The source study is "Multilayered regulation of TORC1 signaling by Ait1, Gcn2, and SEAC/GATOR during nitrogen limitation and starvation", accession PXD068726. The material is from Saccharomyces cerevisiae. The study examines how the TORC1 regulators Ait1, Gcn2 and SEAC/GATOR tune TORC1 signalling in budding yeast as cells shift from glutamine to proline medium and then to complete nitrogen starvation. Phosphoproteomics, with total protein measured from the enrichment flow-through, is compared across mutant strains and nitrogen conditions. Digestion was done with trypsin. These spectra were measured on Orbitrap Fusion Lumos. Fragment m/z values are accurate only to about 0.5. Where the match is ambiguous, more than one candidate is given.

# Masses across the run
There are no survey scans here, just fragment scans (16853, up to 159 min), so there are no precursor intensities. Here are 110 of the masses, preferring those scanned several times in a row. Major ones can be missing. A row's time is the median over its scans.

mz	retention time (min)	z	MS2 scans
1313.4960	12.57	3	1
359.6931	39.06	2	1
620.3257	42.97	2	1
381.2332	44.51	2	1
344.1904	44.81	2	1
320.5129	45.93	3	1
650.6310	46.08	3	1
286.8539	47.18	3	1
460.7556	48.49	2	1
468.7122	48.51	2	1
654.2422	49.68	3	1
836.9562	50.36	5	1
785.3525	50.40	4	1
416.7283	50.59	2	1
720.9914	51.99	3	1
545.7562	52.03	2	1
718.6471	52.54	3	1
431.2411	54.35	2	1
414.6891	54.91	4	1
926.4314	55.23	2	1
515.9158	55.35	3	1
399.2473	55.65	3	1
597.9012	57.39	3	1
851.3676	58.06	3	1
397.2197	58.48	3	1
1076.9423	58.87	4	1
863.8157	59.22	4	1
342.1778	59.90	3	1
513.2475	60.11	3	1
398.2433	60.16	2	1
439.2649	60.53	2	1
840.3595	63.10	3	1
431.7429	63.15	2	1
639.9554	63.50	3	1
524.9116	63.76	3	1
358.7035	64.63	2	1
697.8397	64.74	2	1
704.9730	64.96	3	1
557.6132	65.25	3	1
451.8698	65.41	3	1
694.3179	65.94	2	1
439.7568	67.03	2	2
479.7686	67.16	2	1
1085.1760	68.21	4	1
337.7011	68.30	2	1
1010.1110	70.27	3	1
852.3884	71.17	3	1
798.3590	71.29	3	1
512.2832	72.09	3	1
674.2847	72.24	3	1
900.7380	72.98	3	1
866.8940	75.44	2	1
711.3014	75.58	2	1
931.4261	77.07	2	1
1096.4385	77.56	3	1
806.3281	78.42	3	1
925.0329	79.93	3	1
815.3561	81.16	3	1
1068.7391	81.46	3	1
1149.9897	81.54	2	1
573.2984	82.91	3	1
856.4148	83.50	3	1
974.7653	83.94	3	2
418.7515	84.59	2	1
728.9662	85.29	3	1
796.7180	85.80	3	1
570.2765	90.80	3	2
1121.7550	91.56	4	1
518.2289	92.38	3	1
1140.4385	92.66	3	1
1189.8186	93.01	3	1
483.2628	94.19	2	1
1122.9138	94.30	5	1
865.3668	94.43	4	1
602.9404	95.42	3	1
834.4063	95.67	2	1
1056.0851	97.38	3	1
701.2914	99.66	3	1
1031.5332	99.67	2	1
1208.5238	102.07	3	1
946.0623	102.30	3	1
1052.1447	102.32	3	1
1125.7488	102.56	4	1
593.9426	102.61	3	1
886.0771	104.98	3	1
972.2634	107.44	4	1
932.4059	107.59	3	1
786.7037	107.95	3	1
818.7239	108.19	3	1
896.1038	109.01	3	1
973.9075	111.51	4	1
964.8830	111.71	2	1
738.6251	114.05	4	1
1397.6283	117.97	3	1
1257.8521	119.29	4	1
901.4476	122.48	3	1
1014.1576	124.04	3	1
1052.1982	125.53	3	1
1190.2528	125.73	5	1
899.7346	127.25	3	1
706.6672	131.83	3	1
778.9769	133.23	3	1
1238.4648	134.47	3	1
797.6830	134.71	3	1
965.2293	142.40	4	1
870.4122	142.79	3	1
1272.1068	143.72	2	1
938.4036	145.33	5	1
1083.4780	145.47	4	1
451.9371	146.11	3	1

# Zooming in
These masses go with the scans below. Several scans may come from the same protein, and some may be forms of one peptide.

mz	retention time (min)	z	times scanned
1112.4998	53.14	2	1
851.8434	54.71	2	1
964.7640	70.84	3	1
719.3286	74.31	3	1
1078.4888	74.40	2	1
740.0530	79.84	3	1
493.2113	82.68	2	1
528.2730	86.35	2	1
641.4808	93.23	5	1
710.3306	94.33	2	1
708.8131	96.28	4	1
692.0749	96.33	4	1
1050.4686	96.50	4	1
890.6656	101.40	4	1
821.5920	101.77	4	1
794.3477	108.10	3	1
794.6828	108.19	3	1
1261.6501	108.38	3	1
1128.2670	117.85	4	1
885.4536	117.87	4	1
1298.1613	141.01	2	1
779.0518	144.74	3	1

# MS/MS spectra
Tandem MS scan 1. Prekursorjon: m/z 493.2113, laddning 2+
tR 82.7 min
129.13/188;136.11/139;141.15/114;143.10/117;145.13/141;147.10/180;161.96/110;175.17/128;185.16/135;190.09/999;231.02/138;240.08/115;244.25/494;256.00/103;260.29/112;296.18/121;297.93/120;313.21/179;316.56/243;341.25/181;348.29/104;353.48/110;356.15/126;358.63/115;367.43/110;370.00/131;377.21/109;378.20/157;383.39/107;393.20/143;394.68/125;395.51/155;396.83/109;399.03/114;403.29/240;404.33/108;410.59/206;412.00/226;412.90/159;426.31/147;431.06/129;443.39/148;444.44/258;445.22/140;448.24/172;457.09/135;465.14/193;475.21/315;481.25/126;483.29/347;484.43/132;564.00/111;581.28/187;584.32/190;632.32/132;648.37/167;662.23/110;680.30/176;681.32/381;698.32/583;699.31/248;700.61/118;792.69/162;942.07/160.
Candidate: [Acetyl]-M[Oxidation]NTGIS[Phospho]PK (very strong)
Protein: Intrastrand cross-link recognition protein (IXR1, P33417)
Interpreted peaks: y1 at 147.10 | y2 at 244.25 | y5 at 581.28 | b1 at 190.09 | y1-H2O at 129.13 | y3-H3PO4 at 313.21 | y3-H2O at 393.20 | y4-H3PO4 at 426.31 | y5-H3PO4 at 483.29 | y6-H3PO4 at 584.32 | y7-H3PO4 at 698.32 | a1 at 161.96 | a3 at 377.21 | precursor-H3PO4++ at 444.44 | y7-H3PO4 isotope at 699.31

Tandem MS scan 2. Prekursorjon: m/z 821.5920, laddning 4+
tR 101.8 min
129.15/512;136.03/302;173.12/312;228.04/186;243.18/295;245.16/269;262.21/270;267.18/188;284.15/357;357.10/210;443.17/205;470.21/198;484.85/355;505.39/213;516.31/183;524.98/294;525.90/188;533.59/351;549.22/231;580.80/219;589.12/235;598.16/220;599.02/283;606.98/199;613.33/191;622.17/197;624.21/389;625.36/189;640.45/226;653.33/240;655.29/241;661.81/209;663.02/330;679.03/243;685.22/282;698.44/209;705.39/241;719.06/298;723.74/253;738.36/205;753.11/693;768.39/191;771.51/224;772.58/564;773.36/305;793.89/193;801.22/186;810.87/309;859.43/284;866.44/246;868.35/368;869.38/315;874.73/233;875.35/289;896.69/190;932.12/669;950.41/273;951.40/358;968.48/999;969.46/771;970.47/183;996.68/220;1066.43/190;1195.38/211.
Candidate: ARS[Phospho]NDEDT[Phospho]DEELEDFNFKPGSSGIADHK (very strong)
Protein: Serine/threonine-protein phosphatase PP2A-2 catalytic subunit (PPH22, P23595)
Interpreted peaks: y2 at 284.15 | y4 at 470.21 | y6 at 640.45 | y10 at 968.48 | y10++ at 484.85 | y14++ at 753.11 | y15++ at 810.87 | b2 at 228.04 | b5 at 624.21 | b7 at 868.35 | b12++ at 768.39 | y1-H2O at 129.15 | y2-NH3 at 267.18 | b6-H3PO4 at 655.29 | b9-H3PO4 at 1066.43 | b9-H3PO4++ at 533.59 | b10-H3PO4 at 1195.38 | b10-H3PO4++ at 598.16 | b11-H3PO4++ at 663.02 | b18+++ or b19-H3PO4+++ at 772.58 | b8-H3PO4 or y10-NH3 at 951.40 | b5 isotope at 625.36 | y10 isotope at 969.46

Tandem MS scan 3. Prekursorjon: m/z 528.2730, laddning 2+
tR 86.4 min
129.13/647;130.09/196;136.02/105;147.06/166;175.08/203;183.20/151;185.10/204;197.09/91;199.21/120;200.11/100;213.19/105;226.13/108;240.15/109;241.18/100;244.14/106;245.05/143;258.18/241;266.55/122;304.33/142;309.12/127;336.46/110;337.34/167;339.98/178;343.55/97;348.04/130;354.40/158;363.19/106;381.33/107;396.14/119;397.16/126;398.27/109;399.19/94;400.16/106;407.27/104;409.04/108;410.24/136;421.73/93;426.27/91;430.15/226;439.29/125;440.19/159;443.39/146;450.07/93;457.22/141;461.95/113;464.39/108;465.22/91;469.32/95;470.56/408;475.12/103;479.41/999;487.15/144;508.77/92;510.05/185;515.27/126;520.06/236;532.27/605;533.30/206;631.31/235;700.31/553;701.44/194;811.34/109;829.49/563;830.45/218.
Candidate: KES[Phospho]VPFLR (strong)
Protein: Protein WHI4 (WHI4, Q07655)
Interpreted peaks: y1 at 175.08 | y4 at 532.27 | y5 at 631.31 | y7++ at 464.39 | b2 at 258.18 | y6-H3PO4 at 700.31 | y7-H3PO4 at 829.49 | b2-H2O at 240.15 | b4-H3PO4 at 426.27 | a3 at 397.16 | precursor-H3PO4++ at 479.41 | y4 isotope at 533.30 | y6-H3PO4 isotope at 701.44 | y7-H3PO4 isotope at 830.45

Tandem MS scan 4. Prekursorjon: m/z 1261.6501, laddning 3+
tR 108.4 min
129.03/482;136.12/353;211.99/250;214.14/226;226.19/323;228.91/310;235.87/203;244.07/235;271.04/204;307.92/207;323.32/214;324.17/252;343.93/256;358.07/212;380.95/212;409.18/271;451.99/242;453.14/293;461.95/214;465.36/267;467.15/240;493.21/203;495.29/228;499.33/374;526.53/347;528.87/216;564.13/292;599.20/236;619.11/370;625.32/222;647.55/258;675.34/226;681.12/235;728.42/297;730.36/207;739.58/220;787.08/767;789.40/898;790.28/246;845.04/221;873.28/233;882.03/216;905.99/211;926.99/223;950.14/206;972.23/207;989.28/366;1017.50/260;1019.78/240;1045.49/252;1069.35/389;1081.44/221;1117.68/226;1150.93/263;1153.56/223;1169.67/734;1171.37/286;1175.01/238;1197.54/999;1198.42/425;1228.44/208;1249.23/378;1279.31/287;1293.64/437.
Candidate: SRLNQPSQSAQPPGVNVPNPQGGIAAVQSDLEQNQR via the M+1 peak (strong)
Protein: General negative regulator of transcription subunit 1 (CDC39, P25655)
Interpreted peaks: y6 at 787.08 | y8 at 989.28 | y8++ at 495.29 | y17++ at 905.99 | y25++ at 1293.64 | b2 at 244.07 | b5 at 599.20 | b10 at 1069.35 | b11 at 1197.54 | y8-NH3 at 972.23 | b4-H2O at 453.14 | b11 isotope at 1198.42

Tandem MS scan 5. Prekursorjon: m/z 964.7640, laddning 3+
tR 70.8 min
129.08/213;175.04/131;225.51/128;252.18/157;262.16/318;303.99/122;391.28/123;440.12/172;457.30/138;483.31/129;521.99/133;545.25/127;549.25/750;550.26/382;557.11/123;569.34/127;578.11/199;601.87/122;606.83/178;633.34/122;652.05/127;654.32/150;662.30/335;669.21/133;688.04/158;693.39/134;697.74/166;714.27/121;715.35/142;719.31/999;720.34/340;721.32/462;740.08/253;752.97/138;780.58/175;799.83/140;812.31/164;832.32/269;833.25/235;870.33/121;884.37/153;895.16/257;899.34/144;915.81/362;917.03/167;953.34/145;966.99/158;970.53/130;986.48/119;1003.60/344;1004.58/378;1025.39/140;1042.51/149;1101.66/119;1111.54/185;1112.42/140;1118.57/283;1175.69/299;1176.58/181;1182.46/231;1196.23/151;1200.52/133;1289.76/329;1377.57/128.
Candidate: GTSSIHNDTESANDSSNGN[Deamidated]GNLGLGTESR (moderate) / GTSSIHNDTESANDSSNGNGN[Deamidated]LGLGTESR (very weak)
Protein: Suppressor of mar1-1 protein (SUM1, P46676)
Interpreted peaks (first sequence): y1 at 175.04 | y2 at 262.16 | y3 at 391.28 | y5 at 549.25 | y6 at 662.30 | y7 at 719.31 | y8 at 832.32 | y10 at 1003.60 | y11 at 1118.57 | y12 at 1175.69 | y13 at 1289.76 | b8 at 812.31 | b9++ at 457.30 | b10 at 1042.51 | b10++ at 521.99 | b12 at 1200.52 | b14++ at 715.35 | y10-NH3 at 986.48 | b10-NH3 at 1025.39 | b11-H2O at 1111.54 | b12-H2O at 1182.46 | y7 isotope at 720.34 | b11-H2O isotope at 1112.42 | y12 isotope at 1176.58

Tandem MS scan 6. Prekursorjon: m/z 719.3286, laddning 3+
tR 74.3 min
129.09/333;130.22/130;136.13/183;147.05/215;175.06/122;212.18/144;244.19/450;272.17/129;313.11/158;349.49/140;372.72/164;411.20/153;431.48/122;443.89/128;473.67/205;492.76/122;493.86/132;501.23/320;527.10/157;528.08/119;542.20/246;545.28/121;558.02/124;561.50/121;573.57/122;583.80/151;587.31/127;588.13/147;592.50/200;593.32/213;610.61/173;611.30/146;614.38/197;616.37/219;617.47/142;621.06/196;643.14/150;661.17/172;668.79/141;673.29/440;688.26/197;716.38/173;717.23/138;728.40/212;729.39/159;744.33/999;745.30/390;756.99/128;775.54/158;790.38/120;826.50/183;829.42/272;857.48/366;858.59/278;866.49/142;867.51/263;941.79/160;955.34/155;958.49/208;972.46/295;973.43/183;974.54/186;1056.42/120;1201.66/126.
Candidate: RTAGDDGALDQTENTSIS[Phospho]PK (very strong)
Protein: Suppressor of mar1-1 protein (SUM1, P46676)
Interpreted peaks: y1 at 147.05 | y2 at 244.19 | y3 at 411.20 | y5 at 611.30 | y7 at 826.50 | y8 at 955.34 | y9 at 1056.42 | b5 at 501.23 | b6 at 616.37 | b7 at 673.29 | b8 at 744.33 | b8++ at 372.72 | b10 at 972.46 | y3-H3PO4 at 313.11 | y6-H3PO4 at 614.38 | y7-H3PO4 at 728.40 | y9-H3PO4 at 958.49 | a8 at 716.38 | a9 at 829.42 | a1 or y1-H2O at 129.09 | b9 or y8-H3PO4 at 857.48 | b12 or y11-H3PO4 at 1201.66 | b8 isotope at 745.30 | b10 isotope at 973.43

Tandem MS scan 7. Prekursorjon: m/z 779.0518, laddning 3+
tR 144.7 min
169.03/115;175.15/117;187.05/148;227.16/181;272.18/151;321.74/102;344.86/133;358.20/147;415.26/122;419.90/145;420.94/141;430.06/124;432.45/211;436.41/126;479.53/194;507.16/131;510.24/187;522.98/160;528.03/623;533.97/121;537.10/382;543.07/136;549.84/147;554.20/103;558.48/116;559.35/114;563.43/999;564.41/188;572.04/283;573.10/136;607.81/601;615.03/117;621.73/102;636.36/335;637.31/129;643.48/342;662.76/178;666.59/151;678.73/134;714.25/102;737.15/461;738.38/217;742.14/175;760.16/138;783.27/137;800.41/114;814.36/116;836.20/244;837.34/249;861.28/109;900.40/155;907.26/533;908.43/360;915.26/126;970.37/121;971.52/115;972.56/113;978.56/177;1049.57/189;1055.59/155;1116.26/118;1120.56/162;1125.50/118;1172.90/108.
Candidate: LPPVSS[Phospho]PAAATAAAAAAVTSEMNR via the M+1 peak (moderate) / LPPVS[Phospho]SPAAATAAAAAAVTSEMNR via the M+1 peak (very weak)
Protein: Suppressor of mar1-1 protein (SUM1, P46676)
Interpreted peaks (first sequence): y1 at 175.15 | y5 at 636.36 | y6 at 737.15 | y8 at 907.26 | y9 at 978.56 | y10 at 1049.57 | y11 at 1120.56 | y18++ at 837.34 | b9 at 900.40 | b11++ at 537.10 | b13++ at 607.81 | b14++ at 643.48 | b15++ at 678.73 | b16++ at 714.25 | y2-NH3 at 272.18 | b6-H3PO4 or b12-H2O++ at 563.43 | y5 isotope at 637.31 | y8 isotope at 908.43

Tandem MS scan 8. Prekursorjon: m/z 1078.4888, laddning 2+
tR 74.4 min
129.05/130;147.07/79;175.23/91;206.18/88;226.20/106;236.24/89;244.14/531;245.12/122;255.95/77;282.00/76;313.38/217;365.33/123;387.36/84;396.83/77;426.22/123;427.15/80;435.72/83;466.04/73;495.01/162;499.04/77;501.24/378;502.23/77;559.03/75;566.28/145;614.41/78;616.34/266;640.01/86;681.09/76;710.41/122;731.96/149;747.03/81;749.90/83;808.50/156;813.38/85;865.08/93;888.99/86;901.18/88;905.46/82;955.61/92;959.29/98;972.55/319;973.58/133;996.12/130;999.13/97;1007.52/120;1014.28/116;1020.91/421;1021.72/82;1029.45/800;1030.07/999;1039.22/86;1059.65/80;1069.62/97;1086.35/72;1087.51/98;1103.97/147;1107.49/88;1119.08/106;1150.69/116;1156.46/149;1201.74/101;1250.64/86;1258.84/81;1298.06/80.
The same neutral mass as scan 6, at another charge and at about the same time. The peaks in common include scan 6's b5, b6, b10, y1, y2 and y8.
Candidate: RTAGDDGALDQTENTSIS[Phospho]PK (moderate) / RTAGDDGALDQTENTS[Phospho]ISPK (very weak) / RTAGDDGALDQTENT[Phospho]SISPK (very weak)
Protein: Suppressor of mar1-1 protein (SUM1, P46676)
Interpreted peaks (first sequence): y1 at 147.07 | y2 at 244.14 | y8 at 955.61 | b5 at 501.24 | b6 at 616.34 | b10 at 972.55 | y2-H2O at 226.20 | y3-H3PO4 at 313.38 | y4-H3PO4 at 426.22 | y6-H3PO4 at 614.41 | y10-H3PO4 at 1086.35 | y18-H3PO4++ at 901.18 | a1 or y1-H2O at 129.05 | y11-H3PO4 or b12 at 1201.74 | precursor-H3PO4++ at 1029.45 | precursor-H2O++ at 1069.62 | b5 isotope at 502.23 | b10 isotope at 973.58

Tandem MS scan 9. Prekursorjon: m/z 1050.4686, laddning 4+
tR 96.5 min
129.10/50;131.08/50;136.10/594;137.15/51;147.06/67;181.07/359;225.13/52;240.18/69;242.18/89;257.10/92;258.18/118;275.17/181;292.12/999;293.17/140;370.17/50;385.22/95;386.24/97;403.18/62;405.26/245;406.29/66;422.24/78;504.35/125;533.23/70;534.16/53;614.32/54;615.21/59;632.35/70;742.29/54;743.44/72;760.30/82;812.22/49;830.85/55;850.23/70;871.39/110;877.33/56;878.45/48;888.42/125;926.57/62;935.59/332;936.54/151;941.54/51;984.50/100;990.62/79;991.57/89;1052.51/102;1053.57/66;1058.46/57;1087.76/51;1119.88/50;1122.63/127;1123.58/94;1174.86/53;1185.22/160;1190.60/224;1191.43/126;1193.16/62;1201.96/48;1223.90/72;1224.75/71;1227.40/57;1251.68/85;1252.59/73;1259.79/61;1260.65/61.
Candidate: YQLQPDDSHYDEEREAS[Phospho]KLDPTSYEAYQQQTQQK (weak) / YQLQPDDS[Phospho]HYDEEREASKLDPTSYEAYQQQTQQK (very weak) / YQLQPDDSHY[Phospho]DEEREASKLDPTSYEAYQQQTQQK (very weak) / YQLQPDDSHYDEEREASKLDPTS[Phospho]YEAYQQQTQQK (very weak)
Protein: Casein kinase I homolog 2 (YCK2, P23292)
Interpreted peaks (first sequence): y1 at 147.06 | y2 at 275.17 | y3 at 403.18 | y4 at 504.35 | y5 at 632.35 | y6 at 760.30 | y7 at 888.42 | y9 at 1122.63 | y10 at 1251.68 | b2 at 292.12 | b3 at 405.26 | b4 at 533.23 | b19++ at 1193.16 | y1-H2O at 129.10 | y2-NH3 at 258.18 | y3-H2O at 385.22 | y3-NH3 at 386.24 | y5-H2O at 614.32 | y6-NH3 at 743.44 | y7-NH3 at 871.39 | y26-H3PO4+++ at 1052.51 | b18-H3PO4++ at 1087.76 | y29+++ or y30-H3PO4+++ at 1190.60 | Y immonium at 136.10 | b3 isotope at 406.29 | y9 isotope at 1123.58 | y10 isotope at 1252.59

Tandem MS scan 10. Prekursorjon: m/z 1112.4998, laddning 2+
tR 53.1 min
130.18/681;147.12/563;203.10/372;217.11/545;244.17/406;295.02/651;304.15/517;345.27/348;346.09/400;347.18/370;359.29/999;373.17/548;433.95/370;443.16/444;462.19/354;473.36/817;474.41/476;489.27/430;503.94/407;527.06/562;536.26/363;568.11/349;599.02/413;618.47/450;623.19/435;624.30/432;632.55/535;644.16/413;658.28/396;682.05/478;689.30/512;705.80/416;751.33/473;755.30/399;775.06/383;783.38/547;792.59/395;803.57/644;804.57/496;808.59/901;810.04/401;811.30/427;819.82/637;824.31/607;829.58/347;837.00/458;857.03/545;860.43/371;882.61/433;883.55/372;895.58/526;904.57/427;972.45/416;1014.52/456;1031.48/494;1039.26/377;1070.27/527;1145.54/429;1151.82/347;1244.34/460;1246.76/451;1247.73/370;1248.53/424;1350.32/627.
Candidate: SSSENSGNNTTNNNNTDNVIK (strong)
Protein: Suppressor of mar1-1 protein (SUM1, P46676)
Interpreted peaks: y3 at 359.29 | y4 at 473.36 | y6 at 689.30 | y7 at 803.57 | y9 at 1031.48 | y10 at 1145.54 | y11 at 1246.76 | y16++ at 860.43 | b4-H2O at 373.17 | y1 or a2 at 147.12 | y11 isotope at 1247.73

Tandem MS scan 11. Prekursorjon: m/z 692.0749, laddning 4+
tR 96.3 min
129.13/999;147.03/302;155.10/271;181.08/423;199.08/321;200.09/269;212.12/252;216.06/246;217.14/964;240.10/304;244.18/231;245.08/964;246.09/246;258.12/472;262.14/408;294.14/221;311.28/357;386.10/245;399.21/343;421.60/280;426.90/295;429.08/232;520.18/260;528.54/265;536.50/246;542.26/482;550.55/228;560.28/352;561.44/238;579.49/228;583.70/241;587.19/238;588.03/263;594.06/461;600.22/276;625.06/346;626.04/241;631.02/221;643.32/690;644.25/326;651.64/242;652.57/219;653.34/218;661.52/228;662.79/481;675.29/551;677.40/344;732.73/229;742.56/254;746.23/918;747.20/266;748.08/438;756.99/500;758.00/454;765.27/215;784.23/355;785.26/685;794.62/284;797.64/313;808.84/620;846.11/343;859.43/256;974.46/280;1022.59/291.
Candidate: no reliable match

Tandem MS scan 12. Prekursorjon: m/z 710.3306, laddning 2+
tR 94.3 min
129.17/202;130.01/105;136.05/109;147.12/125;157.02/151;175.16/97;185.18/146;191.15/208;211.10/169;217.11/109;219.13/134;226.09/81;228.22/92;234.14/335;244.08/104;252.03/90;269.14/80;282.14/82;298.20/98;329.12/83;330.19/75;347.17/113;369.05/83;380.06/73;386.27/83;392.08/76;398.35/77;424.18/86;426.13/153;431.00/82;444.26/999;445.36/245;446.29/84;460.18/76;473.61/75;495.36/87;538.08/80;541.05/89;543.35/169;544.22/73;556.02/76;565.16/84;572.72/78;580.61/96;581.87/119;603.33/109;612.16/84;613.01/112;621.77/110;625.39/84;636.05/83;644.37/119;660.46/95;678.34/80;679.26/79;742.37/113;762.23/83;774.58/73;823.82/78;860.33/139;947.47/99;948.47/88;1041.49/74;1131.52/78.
Candidate: AFS[Phospho]SSSETVPLSK (moderate) / AFSS[Phospho]SSETVPLSK (very weak)
Protein: Protein WHI4 (WHI4, Q07655)
Interpreted peaks (first sequence): y1 at 147.12 | y2 at 234.14 | y3 at 347.17 | y4 at 444.26 | y5 at 543.35 | y6 at 644.37 | y8 at 860.33 | y8++ at 431.00 | y9 at 947.47 | b2 at 219.13 | y1-H2O at 129.17 | y2-NH3 at 217.11 | b7-H3PO4 at 678.34 | a2 at 191.15 | y4 isotope at 445.36 | y5 isotope at 544.22

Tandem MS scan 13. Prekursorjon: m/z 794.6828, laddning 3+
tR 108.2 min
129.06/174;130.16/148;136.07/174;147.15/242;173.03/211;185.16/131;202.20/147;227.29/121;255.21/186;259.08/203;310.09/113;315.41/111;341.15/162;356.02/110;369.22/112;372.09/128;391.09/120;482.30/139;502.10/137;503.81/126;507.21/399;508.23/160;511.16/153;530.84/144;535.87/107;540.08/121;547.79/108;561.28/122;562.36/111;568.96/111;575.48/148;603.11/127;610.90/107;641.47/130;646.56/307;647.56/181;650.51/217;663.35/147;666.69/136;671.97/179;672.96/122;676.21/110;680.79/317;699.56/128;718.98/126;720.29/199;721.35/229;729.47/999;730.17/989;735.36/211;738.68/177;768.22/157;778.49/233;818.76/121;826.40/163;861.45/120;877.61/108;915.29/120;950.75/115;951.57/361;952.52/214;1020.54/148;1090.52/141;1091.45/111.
Candidate: NSGLQYYPPDQS[Phospho]PSSSFSSPR via the M+1 peak (moderate) / NSGLQYYPPDQSPSSSFSS[Phospho]PR via the M+1 peak (very weak)
Protein: GID complex subunit 1 (VID30, P53076), if the peptide is right
Interpreted peaks (first sequence): y9 at 951.57 | y13++ at 730.17 | y14++ at 778.49 | y19++ at 1090.52 | b2 at 202.20 | b3 at 259.08 | b4 at 372.09 | b6 at 663.35 | b7 at 826.40 | b9 at 1020.54 | y2-NH3 at 255.21 | b2-NH3 at 185.16 | b5-H2O at 482.30 | Y immonium at 136.07 | y9 isotope at 952.52

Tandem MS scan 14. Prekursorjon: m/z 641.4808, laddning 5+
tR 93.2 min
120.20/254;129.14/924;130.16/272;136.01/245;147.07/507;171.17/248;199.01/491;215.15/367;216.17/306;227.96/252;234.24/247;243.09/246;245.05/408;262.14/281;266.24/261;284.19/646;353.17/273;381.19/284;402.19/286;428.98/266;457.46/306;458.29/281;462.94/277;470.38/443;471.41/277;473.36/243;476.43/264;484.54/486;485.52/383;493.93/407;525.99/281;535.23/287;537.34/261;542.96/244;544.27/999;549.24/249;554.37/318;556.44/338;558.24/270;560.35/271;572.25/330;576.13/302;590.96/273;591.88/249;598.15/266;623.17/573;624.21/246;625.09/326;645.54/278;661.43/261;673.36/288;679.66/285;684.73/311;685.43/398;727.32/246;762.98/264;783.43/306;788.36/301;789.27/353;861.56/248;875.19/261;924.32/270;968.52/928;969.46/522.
Compared with scan 2, the neutral mass is about 79.97 Da lighter. Shared peaks include scan 2's y2, y4 and y10. Moved by the same mass: scan 2's b5 to 544.27, b7 to 788.36.
Candidate: ARSNDEDT[Phospho]DEELEDFNFKPGSSGIADHK (very strong)
Protein: Serine/threonine-protein phosphatase PP2A-2 catalytic subunit (PPH22, P23595)
Interpreted peaks: y1 at 147.07 | y2 at 284.19 | y4 at 470.38 | y7 at 727.32 | y10 at 968.52 | b4++ at 215.15 | b5 at 544.27 | b6 at 673.36 | b7 at 788.36 | b9++ at 542.96 | b15++ at 924.32 | y1-H2O at 129.14 | y3-H2O at 381.19 | b9-H3PO4++ at 493.93 | b10-H3PO4++ at 558.24 | y13++ or b12-H3PO4++ at 679.66 | y16++ or b15-H3PO4++ at 875.19 | F immonium at 120.20 | y10 isotope at 969.46

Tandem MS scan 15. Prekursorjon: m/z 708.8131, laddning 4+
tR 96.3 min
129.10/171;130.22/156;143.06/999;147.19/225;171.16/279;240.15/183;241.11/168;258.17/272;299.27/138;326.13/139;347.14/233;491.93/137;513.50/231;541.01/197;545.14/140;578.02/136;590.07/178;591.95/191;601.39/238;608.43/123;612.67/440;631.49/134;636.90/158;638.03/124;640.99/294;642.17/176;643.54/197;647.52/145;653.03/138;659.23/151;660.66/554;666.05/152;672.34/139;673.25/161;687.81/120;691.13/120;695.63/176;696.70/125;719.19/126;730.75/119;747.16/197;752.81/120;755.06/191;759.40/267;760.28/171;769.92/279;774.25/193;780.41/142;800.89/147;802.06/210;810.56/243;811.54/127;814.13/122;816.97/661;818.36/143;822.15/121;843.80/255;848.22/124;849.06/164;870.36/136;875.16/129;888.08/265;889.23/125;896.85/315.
Candidate: AVQES[Phospho]DSTTS[Phospho]RIIEEHESPIDAEK via the M+1 peak (very weak) / AVQES[Phospho]DS[Phospho]TTSRIIEEHESPIDAEK via the M+1 peak (very weak) / AVQES[Phospho]DST[Phospho]TSRIIEEHESPIDAEK via the M+1 peak (very weak) / AVQES[Phospho]DSTT[Phospho]SRIIEEHESPIDAEK via the M+1 peak (very weak)
Protein: Cell membrane protein YLR413W (YLR413W, Q06689), if the peptide is right
Interpreted peaks (first sequence): y1 at 147.19 | y3 at 347.14 | y6 at 672.34 | y7 at 759.40 | b2 at 171.16 | b3 at 299.27 | y1-H2O at 129.10 | y2-H2O at 258.17 | a2 at 143.06 | b11-H3PO4++ or y16-H3PO4+++ at 612.67 | y8-H2O or a8 at 870.36

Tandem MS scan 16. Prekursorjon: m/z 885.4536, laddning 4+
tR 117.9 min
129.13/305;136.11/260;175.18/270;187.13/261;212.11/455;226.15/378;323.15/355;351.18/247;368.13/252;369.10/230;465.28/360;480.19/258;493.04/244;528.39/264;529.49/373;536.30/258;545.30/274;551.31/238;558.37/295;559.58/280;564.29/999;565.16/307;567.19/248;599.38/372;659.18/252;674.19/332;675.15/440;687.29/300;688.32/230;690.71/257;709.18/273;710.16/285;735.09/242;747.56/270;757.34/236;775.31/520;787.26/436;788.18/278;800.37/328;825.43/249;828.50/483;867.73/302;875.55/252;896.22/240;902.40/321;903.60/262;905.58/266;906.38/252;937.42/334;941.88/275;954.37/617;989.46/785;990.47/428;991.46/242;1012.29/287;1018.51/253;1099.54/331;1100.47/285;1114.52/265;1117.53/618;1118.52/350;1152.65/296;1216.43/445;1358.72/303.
Candidate: LNQPSQSAQPPGVNVPNPQGGIAAVQSDLEQNQR (strong)
Protein: General negative regulator of transcription subunit 1 (CDC39, P25655)
Interpreted peaks: y1 at 175.18 | y4 at 545.30 | y5 at 674.19 | y6 at 787.26 | y7 at 902.40 | y8 at 989.46 | y9 at 1117.53 | y10 at 1216.43 | y12 at 1358.72 | b9 at 954.37 | b9-NH3 at 937.42 | y6 isotope at 788.18 | y8 isotope at 990.47 | y9 isotope at 1118.52

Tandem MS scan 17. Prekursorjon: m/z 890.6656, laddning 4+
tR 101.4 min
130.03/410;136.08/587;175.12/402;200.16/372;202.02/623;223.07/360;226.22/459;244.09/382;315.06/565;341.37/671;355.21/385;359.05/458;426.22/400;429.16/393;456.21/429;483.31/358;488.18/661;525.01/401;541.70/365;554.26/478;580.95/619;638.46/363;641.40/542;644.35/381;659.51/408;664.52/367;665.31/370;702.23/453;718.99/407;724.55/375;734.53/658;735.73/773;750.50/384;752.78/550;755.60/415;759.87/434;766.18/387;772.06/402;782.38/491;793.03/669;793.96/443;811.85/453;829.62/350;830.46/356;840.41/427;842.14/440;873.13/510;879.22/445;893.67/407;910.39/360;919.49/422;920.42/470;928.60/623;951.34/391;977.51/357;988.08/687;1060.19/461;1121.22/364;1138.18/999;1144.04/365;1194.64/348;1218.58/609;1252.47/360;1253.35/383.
Candidate: QDDASNSNLLNIGQDHSLQYQGLEHNDSQYR (very strong)
Protein: Intrastrand cross-link recognition protein (IXR1, P33417)
Interpreted peaks: y1 at 175.12 | y6 at 782.38 | y10 at 1218.58 | y16++ at 988.08 | y19++ at 1138.18 | y20++ at 1194.64 | b2 at 244.09 | b3 at 359.05 | y7 or y15++ at 919.49 | Y immonium at 136.08

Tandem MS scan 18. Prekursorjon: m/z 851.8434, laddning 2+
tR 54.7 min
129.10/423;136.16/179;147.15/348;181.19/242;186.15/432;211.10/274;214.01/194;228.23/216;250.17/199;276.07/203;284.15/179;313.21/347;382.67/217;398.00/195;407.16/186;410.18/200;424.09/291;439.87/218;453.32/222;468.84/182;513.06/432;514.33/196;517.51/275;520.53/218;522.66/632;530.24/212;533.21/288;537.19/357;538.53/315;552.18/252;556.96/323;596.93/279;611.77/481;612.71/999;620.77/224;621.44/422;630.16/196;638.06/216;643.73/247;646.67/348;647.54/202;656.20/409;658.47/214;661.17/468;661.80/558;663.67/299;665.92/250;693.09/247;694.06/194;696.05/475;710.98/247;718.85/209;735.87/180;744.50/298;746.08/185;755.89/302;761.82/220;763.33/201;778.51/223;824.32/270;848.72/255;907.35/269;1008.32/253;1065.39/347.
Candidate: VQS[Phospho]DQGTEDQQMEK (very strong)
Protein: Postreplication repair E3 ubiquitin-protein ligase RAD18 (RAD18, P10862)
Interpreted peaks: y1 at 147.15 | y2 at 276.07 | y3 at 407.16 | y6 at 778.51 | y8 at 1008.32 | y9 at 1065.39 | y9++ at 533.21 | b2 at 228.23 | b5 at 638.06 | y1-H2O at 129.10 | b2-NH3 at 211.10 | y7 or b8-H2O at 907.35

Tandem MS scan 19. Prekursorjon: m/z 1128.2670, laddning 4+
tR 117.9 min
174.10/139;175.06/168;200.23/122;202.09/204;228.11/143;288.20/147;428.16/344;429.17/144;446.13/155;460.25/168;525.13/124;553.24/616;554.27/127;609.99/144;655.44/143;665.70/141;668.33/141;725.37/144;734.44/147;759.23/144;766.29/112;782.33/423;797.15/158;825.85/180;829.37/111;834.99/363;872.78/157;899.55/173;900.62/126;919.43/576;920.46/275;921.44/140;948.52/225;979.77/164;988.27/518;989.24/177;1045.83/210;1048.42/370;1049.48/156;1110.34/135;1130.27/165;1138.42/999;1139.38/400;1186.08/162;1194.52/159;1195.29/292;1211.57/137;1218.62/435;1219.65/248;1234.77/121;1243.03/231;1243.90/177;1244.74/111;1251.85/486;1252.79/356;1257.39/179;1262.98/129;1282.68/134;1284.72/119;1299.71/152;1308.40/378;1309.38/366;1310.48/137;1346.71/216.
Relative to scan 17, this peptide measures about 950.41 Da heavier. The peaks in common include scan 17's y1, y6, y10 and y16++.
Candidate: [Acetyl]-MNTGIS[Phospho]PKQDDASNSNLLNIGQDHSLQYQGLEHNDSQYR (moderate) / [Acetyl]-MNTGISPKQDDASNS[Phospho]NLLNIGQDHSLQYQGLEHNDSQYR (very weak) / [Acetyl]-MNTGISPKQDDAS[Phospho]NSNLLNIGQDHSLQYQGLEHNDSQYR (very weak)
Protein: Intrastrand cross-link recognition protein (IXR1, P33417)
Interpreted peaks (first sequence): y1 at 175.06 | y4 at 553.24 | y5 at 668.33 | y6 at 782.33 | y7 at 919.43 | y7++ at 460.25 | y8 at 1048.42 | y10 at 1218.62 | y10++ at 609.99 | y11 at 1346.71 | y16++ at 988.27 | y19+++ at 759.23 | y21++ at 1251.85 | y22++ at 1308.40 | b1 at 174.10 | b2 at 288.20 | b4 at 446.13 | b11++ at 655.44 | b13++ at 734.44 | b4-H2O at 428.16 | b17-H3PO4++ at 899.55 | b7-H3PO4 or b13-H2O++ at 725.37 | b15++ or y21+++ at 834.99 | b10 or y20++ at 1194.52 | y4 isotope at 554.27 | y7 isotope at 920.46 | y8 isotope at 1049.48

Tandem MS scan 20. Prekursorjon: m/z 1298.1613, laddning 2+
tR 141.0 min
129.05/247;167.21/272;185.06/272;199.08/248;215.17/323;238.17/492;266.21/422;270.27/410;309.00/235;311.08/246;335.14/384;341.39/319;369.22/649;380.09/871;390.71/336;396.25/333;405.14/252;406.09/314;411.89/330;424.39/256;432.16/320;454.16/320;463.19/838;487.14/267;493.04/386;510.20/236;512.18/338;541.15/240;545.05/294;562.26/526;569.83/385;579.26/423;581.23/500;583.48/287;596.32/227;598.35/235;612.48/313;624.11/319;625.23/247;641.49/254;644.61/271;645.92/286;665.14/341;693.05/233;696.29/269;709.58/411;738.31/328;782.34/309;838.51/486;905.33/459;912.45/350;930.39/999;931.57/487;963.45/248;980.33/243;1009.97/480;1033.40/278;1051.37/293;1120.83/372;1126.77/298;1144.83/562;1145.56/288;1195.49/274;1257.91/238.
Candidate: S[Phospho]ASNQGAPFSPVNITLPTAVVQTSK via the M+1 peak (moderate) / SAS[Phospho]NQGAPFSPVNITLPTAVVQTSK via the M+1 peak (very weak)
Protein: Suppressor of mar1-1 protein (SUM1, P46676)
Interpreted peaks (first sequence): y3 at 335.14 | y4 at 463.19 | y5 at 562.26 | y9 at 930.39 | b7 at 696.29 | y1-H2O at 129.05 | b3-NH3 at 309.00 | b7-H3PO4 at 598.35 | a12 at 1195.49 | y9 isotope at 931.57

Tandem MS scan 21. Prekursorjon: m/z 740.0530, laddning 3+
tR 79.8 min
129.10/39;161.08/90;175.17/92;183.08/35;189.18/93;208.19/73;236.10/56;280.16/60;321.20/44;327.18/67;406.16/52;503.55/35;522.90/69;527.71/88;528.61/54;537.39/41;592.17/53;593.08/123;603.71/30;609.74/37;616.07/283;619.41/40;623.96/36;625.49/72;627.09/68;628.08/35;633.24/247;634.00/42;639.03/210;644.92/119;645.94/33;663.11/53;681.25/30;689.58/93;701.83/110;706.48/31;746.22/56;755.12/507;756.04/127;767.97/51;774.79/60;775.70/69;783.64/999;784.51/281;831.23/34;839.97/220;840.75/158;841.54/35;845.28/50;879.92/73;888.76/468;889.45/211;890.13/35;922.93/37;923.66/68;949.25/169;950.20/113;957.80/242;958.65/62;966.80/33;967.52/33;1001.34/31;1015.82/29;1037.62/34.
Candidate: TSSS[Phospho]PLGPSAAKPRPSLLSER (strong) / TSS[Phospho]SPLGPSAAKPRPSLLSER (very weak)
Protein: Protein WHI4 (WHI4, Q07655)
Interpreted peaks (first sequence): y1 at 175.17 | y8 at 957.80 | y10++ at 592.17 | y12++ at 663.11 | y14++ at 755.12 | y15++ at 783.64 | y16++ at 839.97 | y17++ at 888.76 | y17+++ at 593.08 | y19++ at 1015.82 | b2 at 189.18 | y9-NH3 at 1037.62 | y19-H3PO4++ at 966.80 | y19-H3PO4+++ at 644.92 | b19-H2O++ at 949.25 | a2 at 161.08 | y8 isotope at 958.65

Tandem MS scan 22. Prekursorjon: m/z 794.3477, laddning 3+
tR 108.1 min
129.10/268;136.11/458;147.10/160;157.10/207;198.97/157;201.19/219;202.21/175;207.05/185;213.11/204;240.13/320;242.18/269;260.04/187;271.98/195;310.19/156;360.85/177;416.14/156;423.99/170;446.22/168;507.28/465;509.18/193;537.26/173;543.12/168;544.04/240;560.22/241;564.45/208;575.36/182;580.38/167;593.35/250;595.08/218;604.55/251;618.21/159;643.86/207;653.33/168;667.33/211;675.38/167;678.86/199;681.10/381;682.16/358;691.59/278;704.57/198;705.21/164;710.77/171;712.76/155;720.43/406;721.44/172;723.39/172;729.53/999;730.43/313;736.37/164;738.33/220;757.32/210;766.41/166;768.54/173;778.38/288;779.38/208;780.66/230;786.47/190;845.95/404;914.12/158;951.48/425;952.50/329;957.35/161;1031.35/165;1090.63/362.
Candidate: NSGLQYYPPDQS[Phospho]PSSSFSSPR (moderate) / NSGLQYYPPDQSPSSS[Phospho]FSSPR (very weak)
Protein: GID complex subunit 1 (VID30, P53076), if the peptide is right
Interpreted peaks (first sequence): y2 at 271.98 | y4 at 446.22 | y5 at 593.35 | y9 at 951.48 | y14++ at 778.38 | y19++ at 1090.63 | y1-H2O at 157.10 | b16-H3PO4++ at 845.95 | y12++ or y13-H3PO4++ at 681.10 | y14-H3PO4++ or y13++ at 729.53 | Y immonium at 136.11 | y9 isotope at 952.50

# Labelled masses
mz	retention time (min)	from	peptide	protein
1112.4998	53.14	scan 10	SSSENSGNNTTNNNNTDNVIK	SUM1
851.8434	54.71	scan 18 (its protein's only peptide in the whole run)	VQS[Phospho]DQGTEDQQMEK	RAD18 (rests on one peptide)
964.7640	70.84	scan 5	GTSSIHNDTESANDSSNGN[Deamidated]GNLGLGTESR (site uncertain)	SUM1
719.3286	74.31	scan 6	RTAGDDGALDQTENTSIS[Phospho]PK	SUM1
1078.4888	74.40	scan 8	RTAGDDGALDQTENTSIS[Phospho]PK (site uncertain)	SUM1
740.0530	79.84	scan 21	TSSS[Phospho]PLGPSAAKPRPSLLSER (site uncertain)	WHI4
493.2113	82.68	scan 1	[Acetyl]-M[Oxidation]NTGIS[Phospho]PK	IXR1
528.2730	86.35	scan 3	KES[Phospho]VPFLR	WHI4
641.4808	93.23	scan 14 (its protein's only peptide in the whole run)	ARSNDEDT[Phospho]DEELEDFNFKPGSSGIADHK	PPH22 (rests on one peptide)
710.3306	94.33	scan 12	AFS[Phospho]SSSETVPLSK (site uncertain)	WHI4
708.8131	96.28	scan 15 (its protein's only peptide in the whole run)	AVQES[Phospho]DSTTS[Phospho]RIIEEHESPIDAEK via the M+1 peak (only a guess)	YLR413W, if the peptide is right (rests on one peptide)
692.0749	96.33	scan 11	unknown	-
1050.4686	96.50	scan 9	YQLQPDDSHYDEEREAS[Phospho]KLDPTSYEAYQQQTQQK (site uncertain)	YCK2
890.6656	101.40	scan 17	QDDASNSNLLNIGQDHSLQYQGLEHNDSQYR	IXR1
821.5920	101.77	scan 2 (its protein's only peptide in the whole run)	ARS[Phospho]NDEDT[Phospho]DEELEDFNFKPGSSGIADHK	PPH22 (rests on one peptide)
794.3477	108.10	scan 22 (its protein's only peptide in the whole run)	NSGLQYYPPDQS[Phospho]PSSSFSSPR (uncertain)	VID30, if the peptide is right (rests on one peptide)
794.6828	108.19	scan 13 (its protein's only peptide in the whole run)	NSGLQYYPPDQS[Phospho]PSSSFSSPR via the M+1 peak (uncertain)	VID30, if the peptide is right (rests on one peptide)
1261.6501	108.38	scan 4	SRLNQPSQSAQPPGVNVPNPQGGIAAVQSDLEQNQR via the M+1 peak	CDC39
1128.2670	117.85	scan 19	[Acetyl]-MNTGIS[Phospho]PKQDDASNSNLLNIGQDHSLQYQGLEHNDSQYR (site uncertain)	IXR1
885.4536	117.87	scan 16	LNQPSQSAQPPGVNVPNPQGGIAAVQSDLEQNQR	CDC39
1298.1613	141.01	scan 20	S[Phospho]ASNQGAPFSPVNITLPTAVVQTSK via the M+1 peak (site uncertain)	SUM1
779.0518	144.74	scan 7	LPPVSS[Phospho]PAAATAAAAAAVTSEMNR via the M+1 peak (site uncertain)	SUM1

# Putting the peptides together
- Scans 1, 17 and 19: 3 peptides of Intrastrand cross-link recognition protein (IXR1, P33417). These scans cover residues 1-39 of its 597 residues.
- Scans 3, 12 and 21: 3 peptides of Protein WHI4 (WHI4, Q07655). These scans cover residues 20-32, 233-253 and 272-279 of its 649 residues.
- Scans 4 and 16: 2 peptides of General negative regulator of transcription subunit 1 (CDC39, P25655). These scans cover residues 1330-1365 of its 2108 residues.
- Scans 5, 6, 7, 8, 10 and 20: 5 peptides of Suppressor of mar1-1 protein (SUM1, P46676). These scans cover residues 233-257, 453-473, 507-530, 721-740 and 782-810 of its 1062 residues.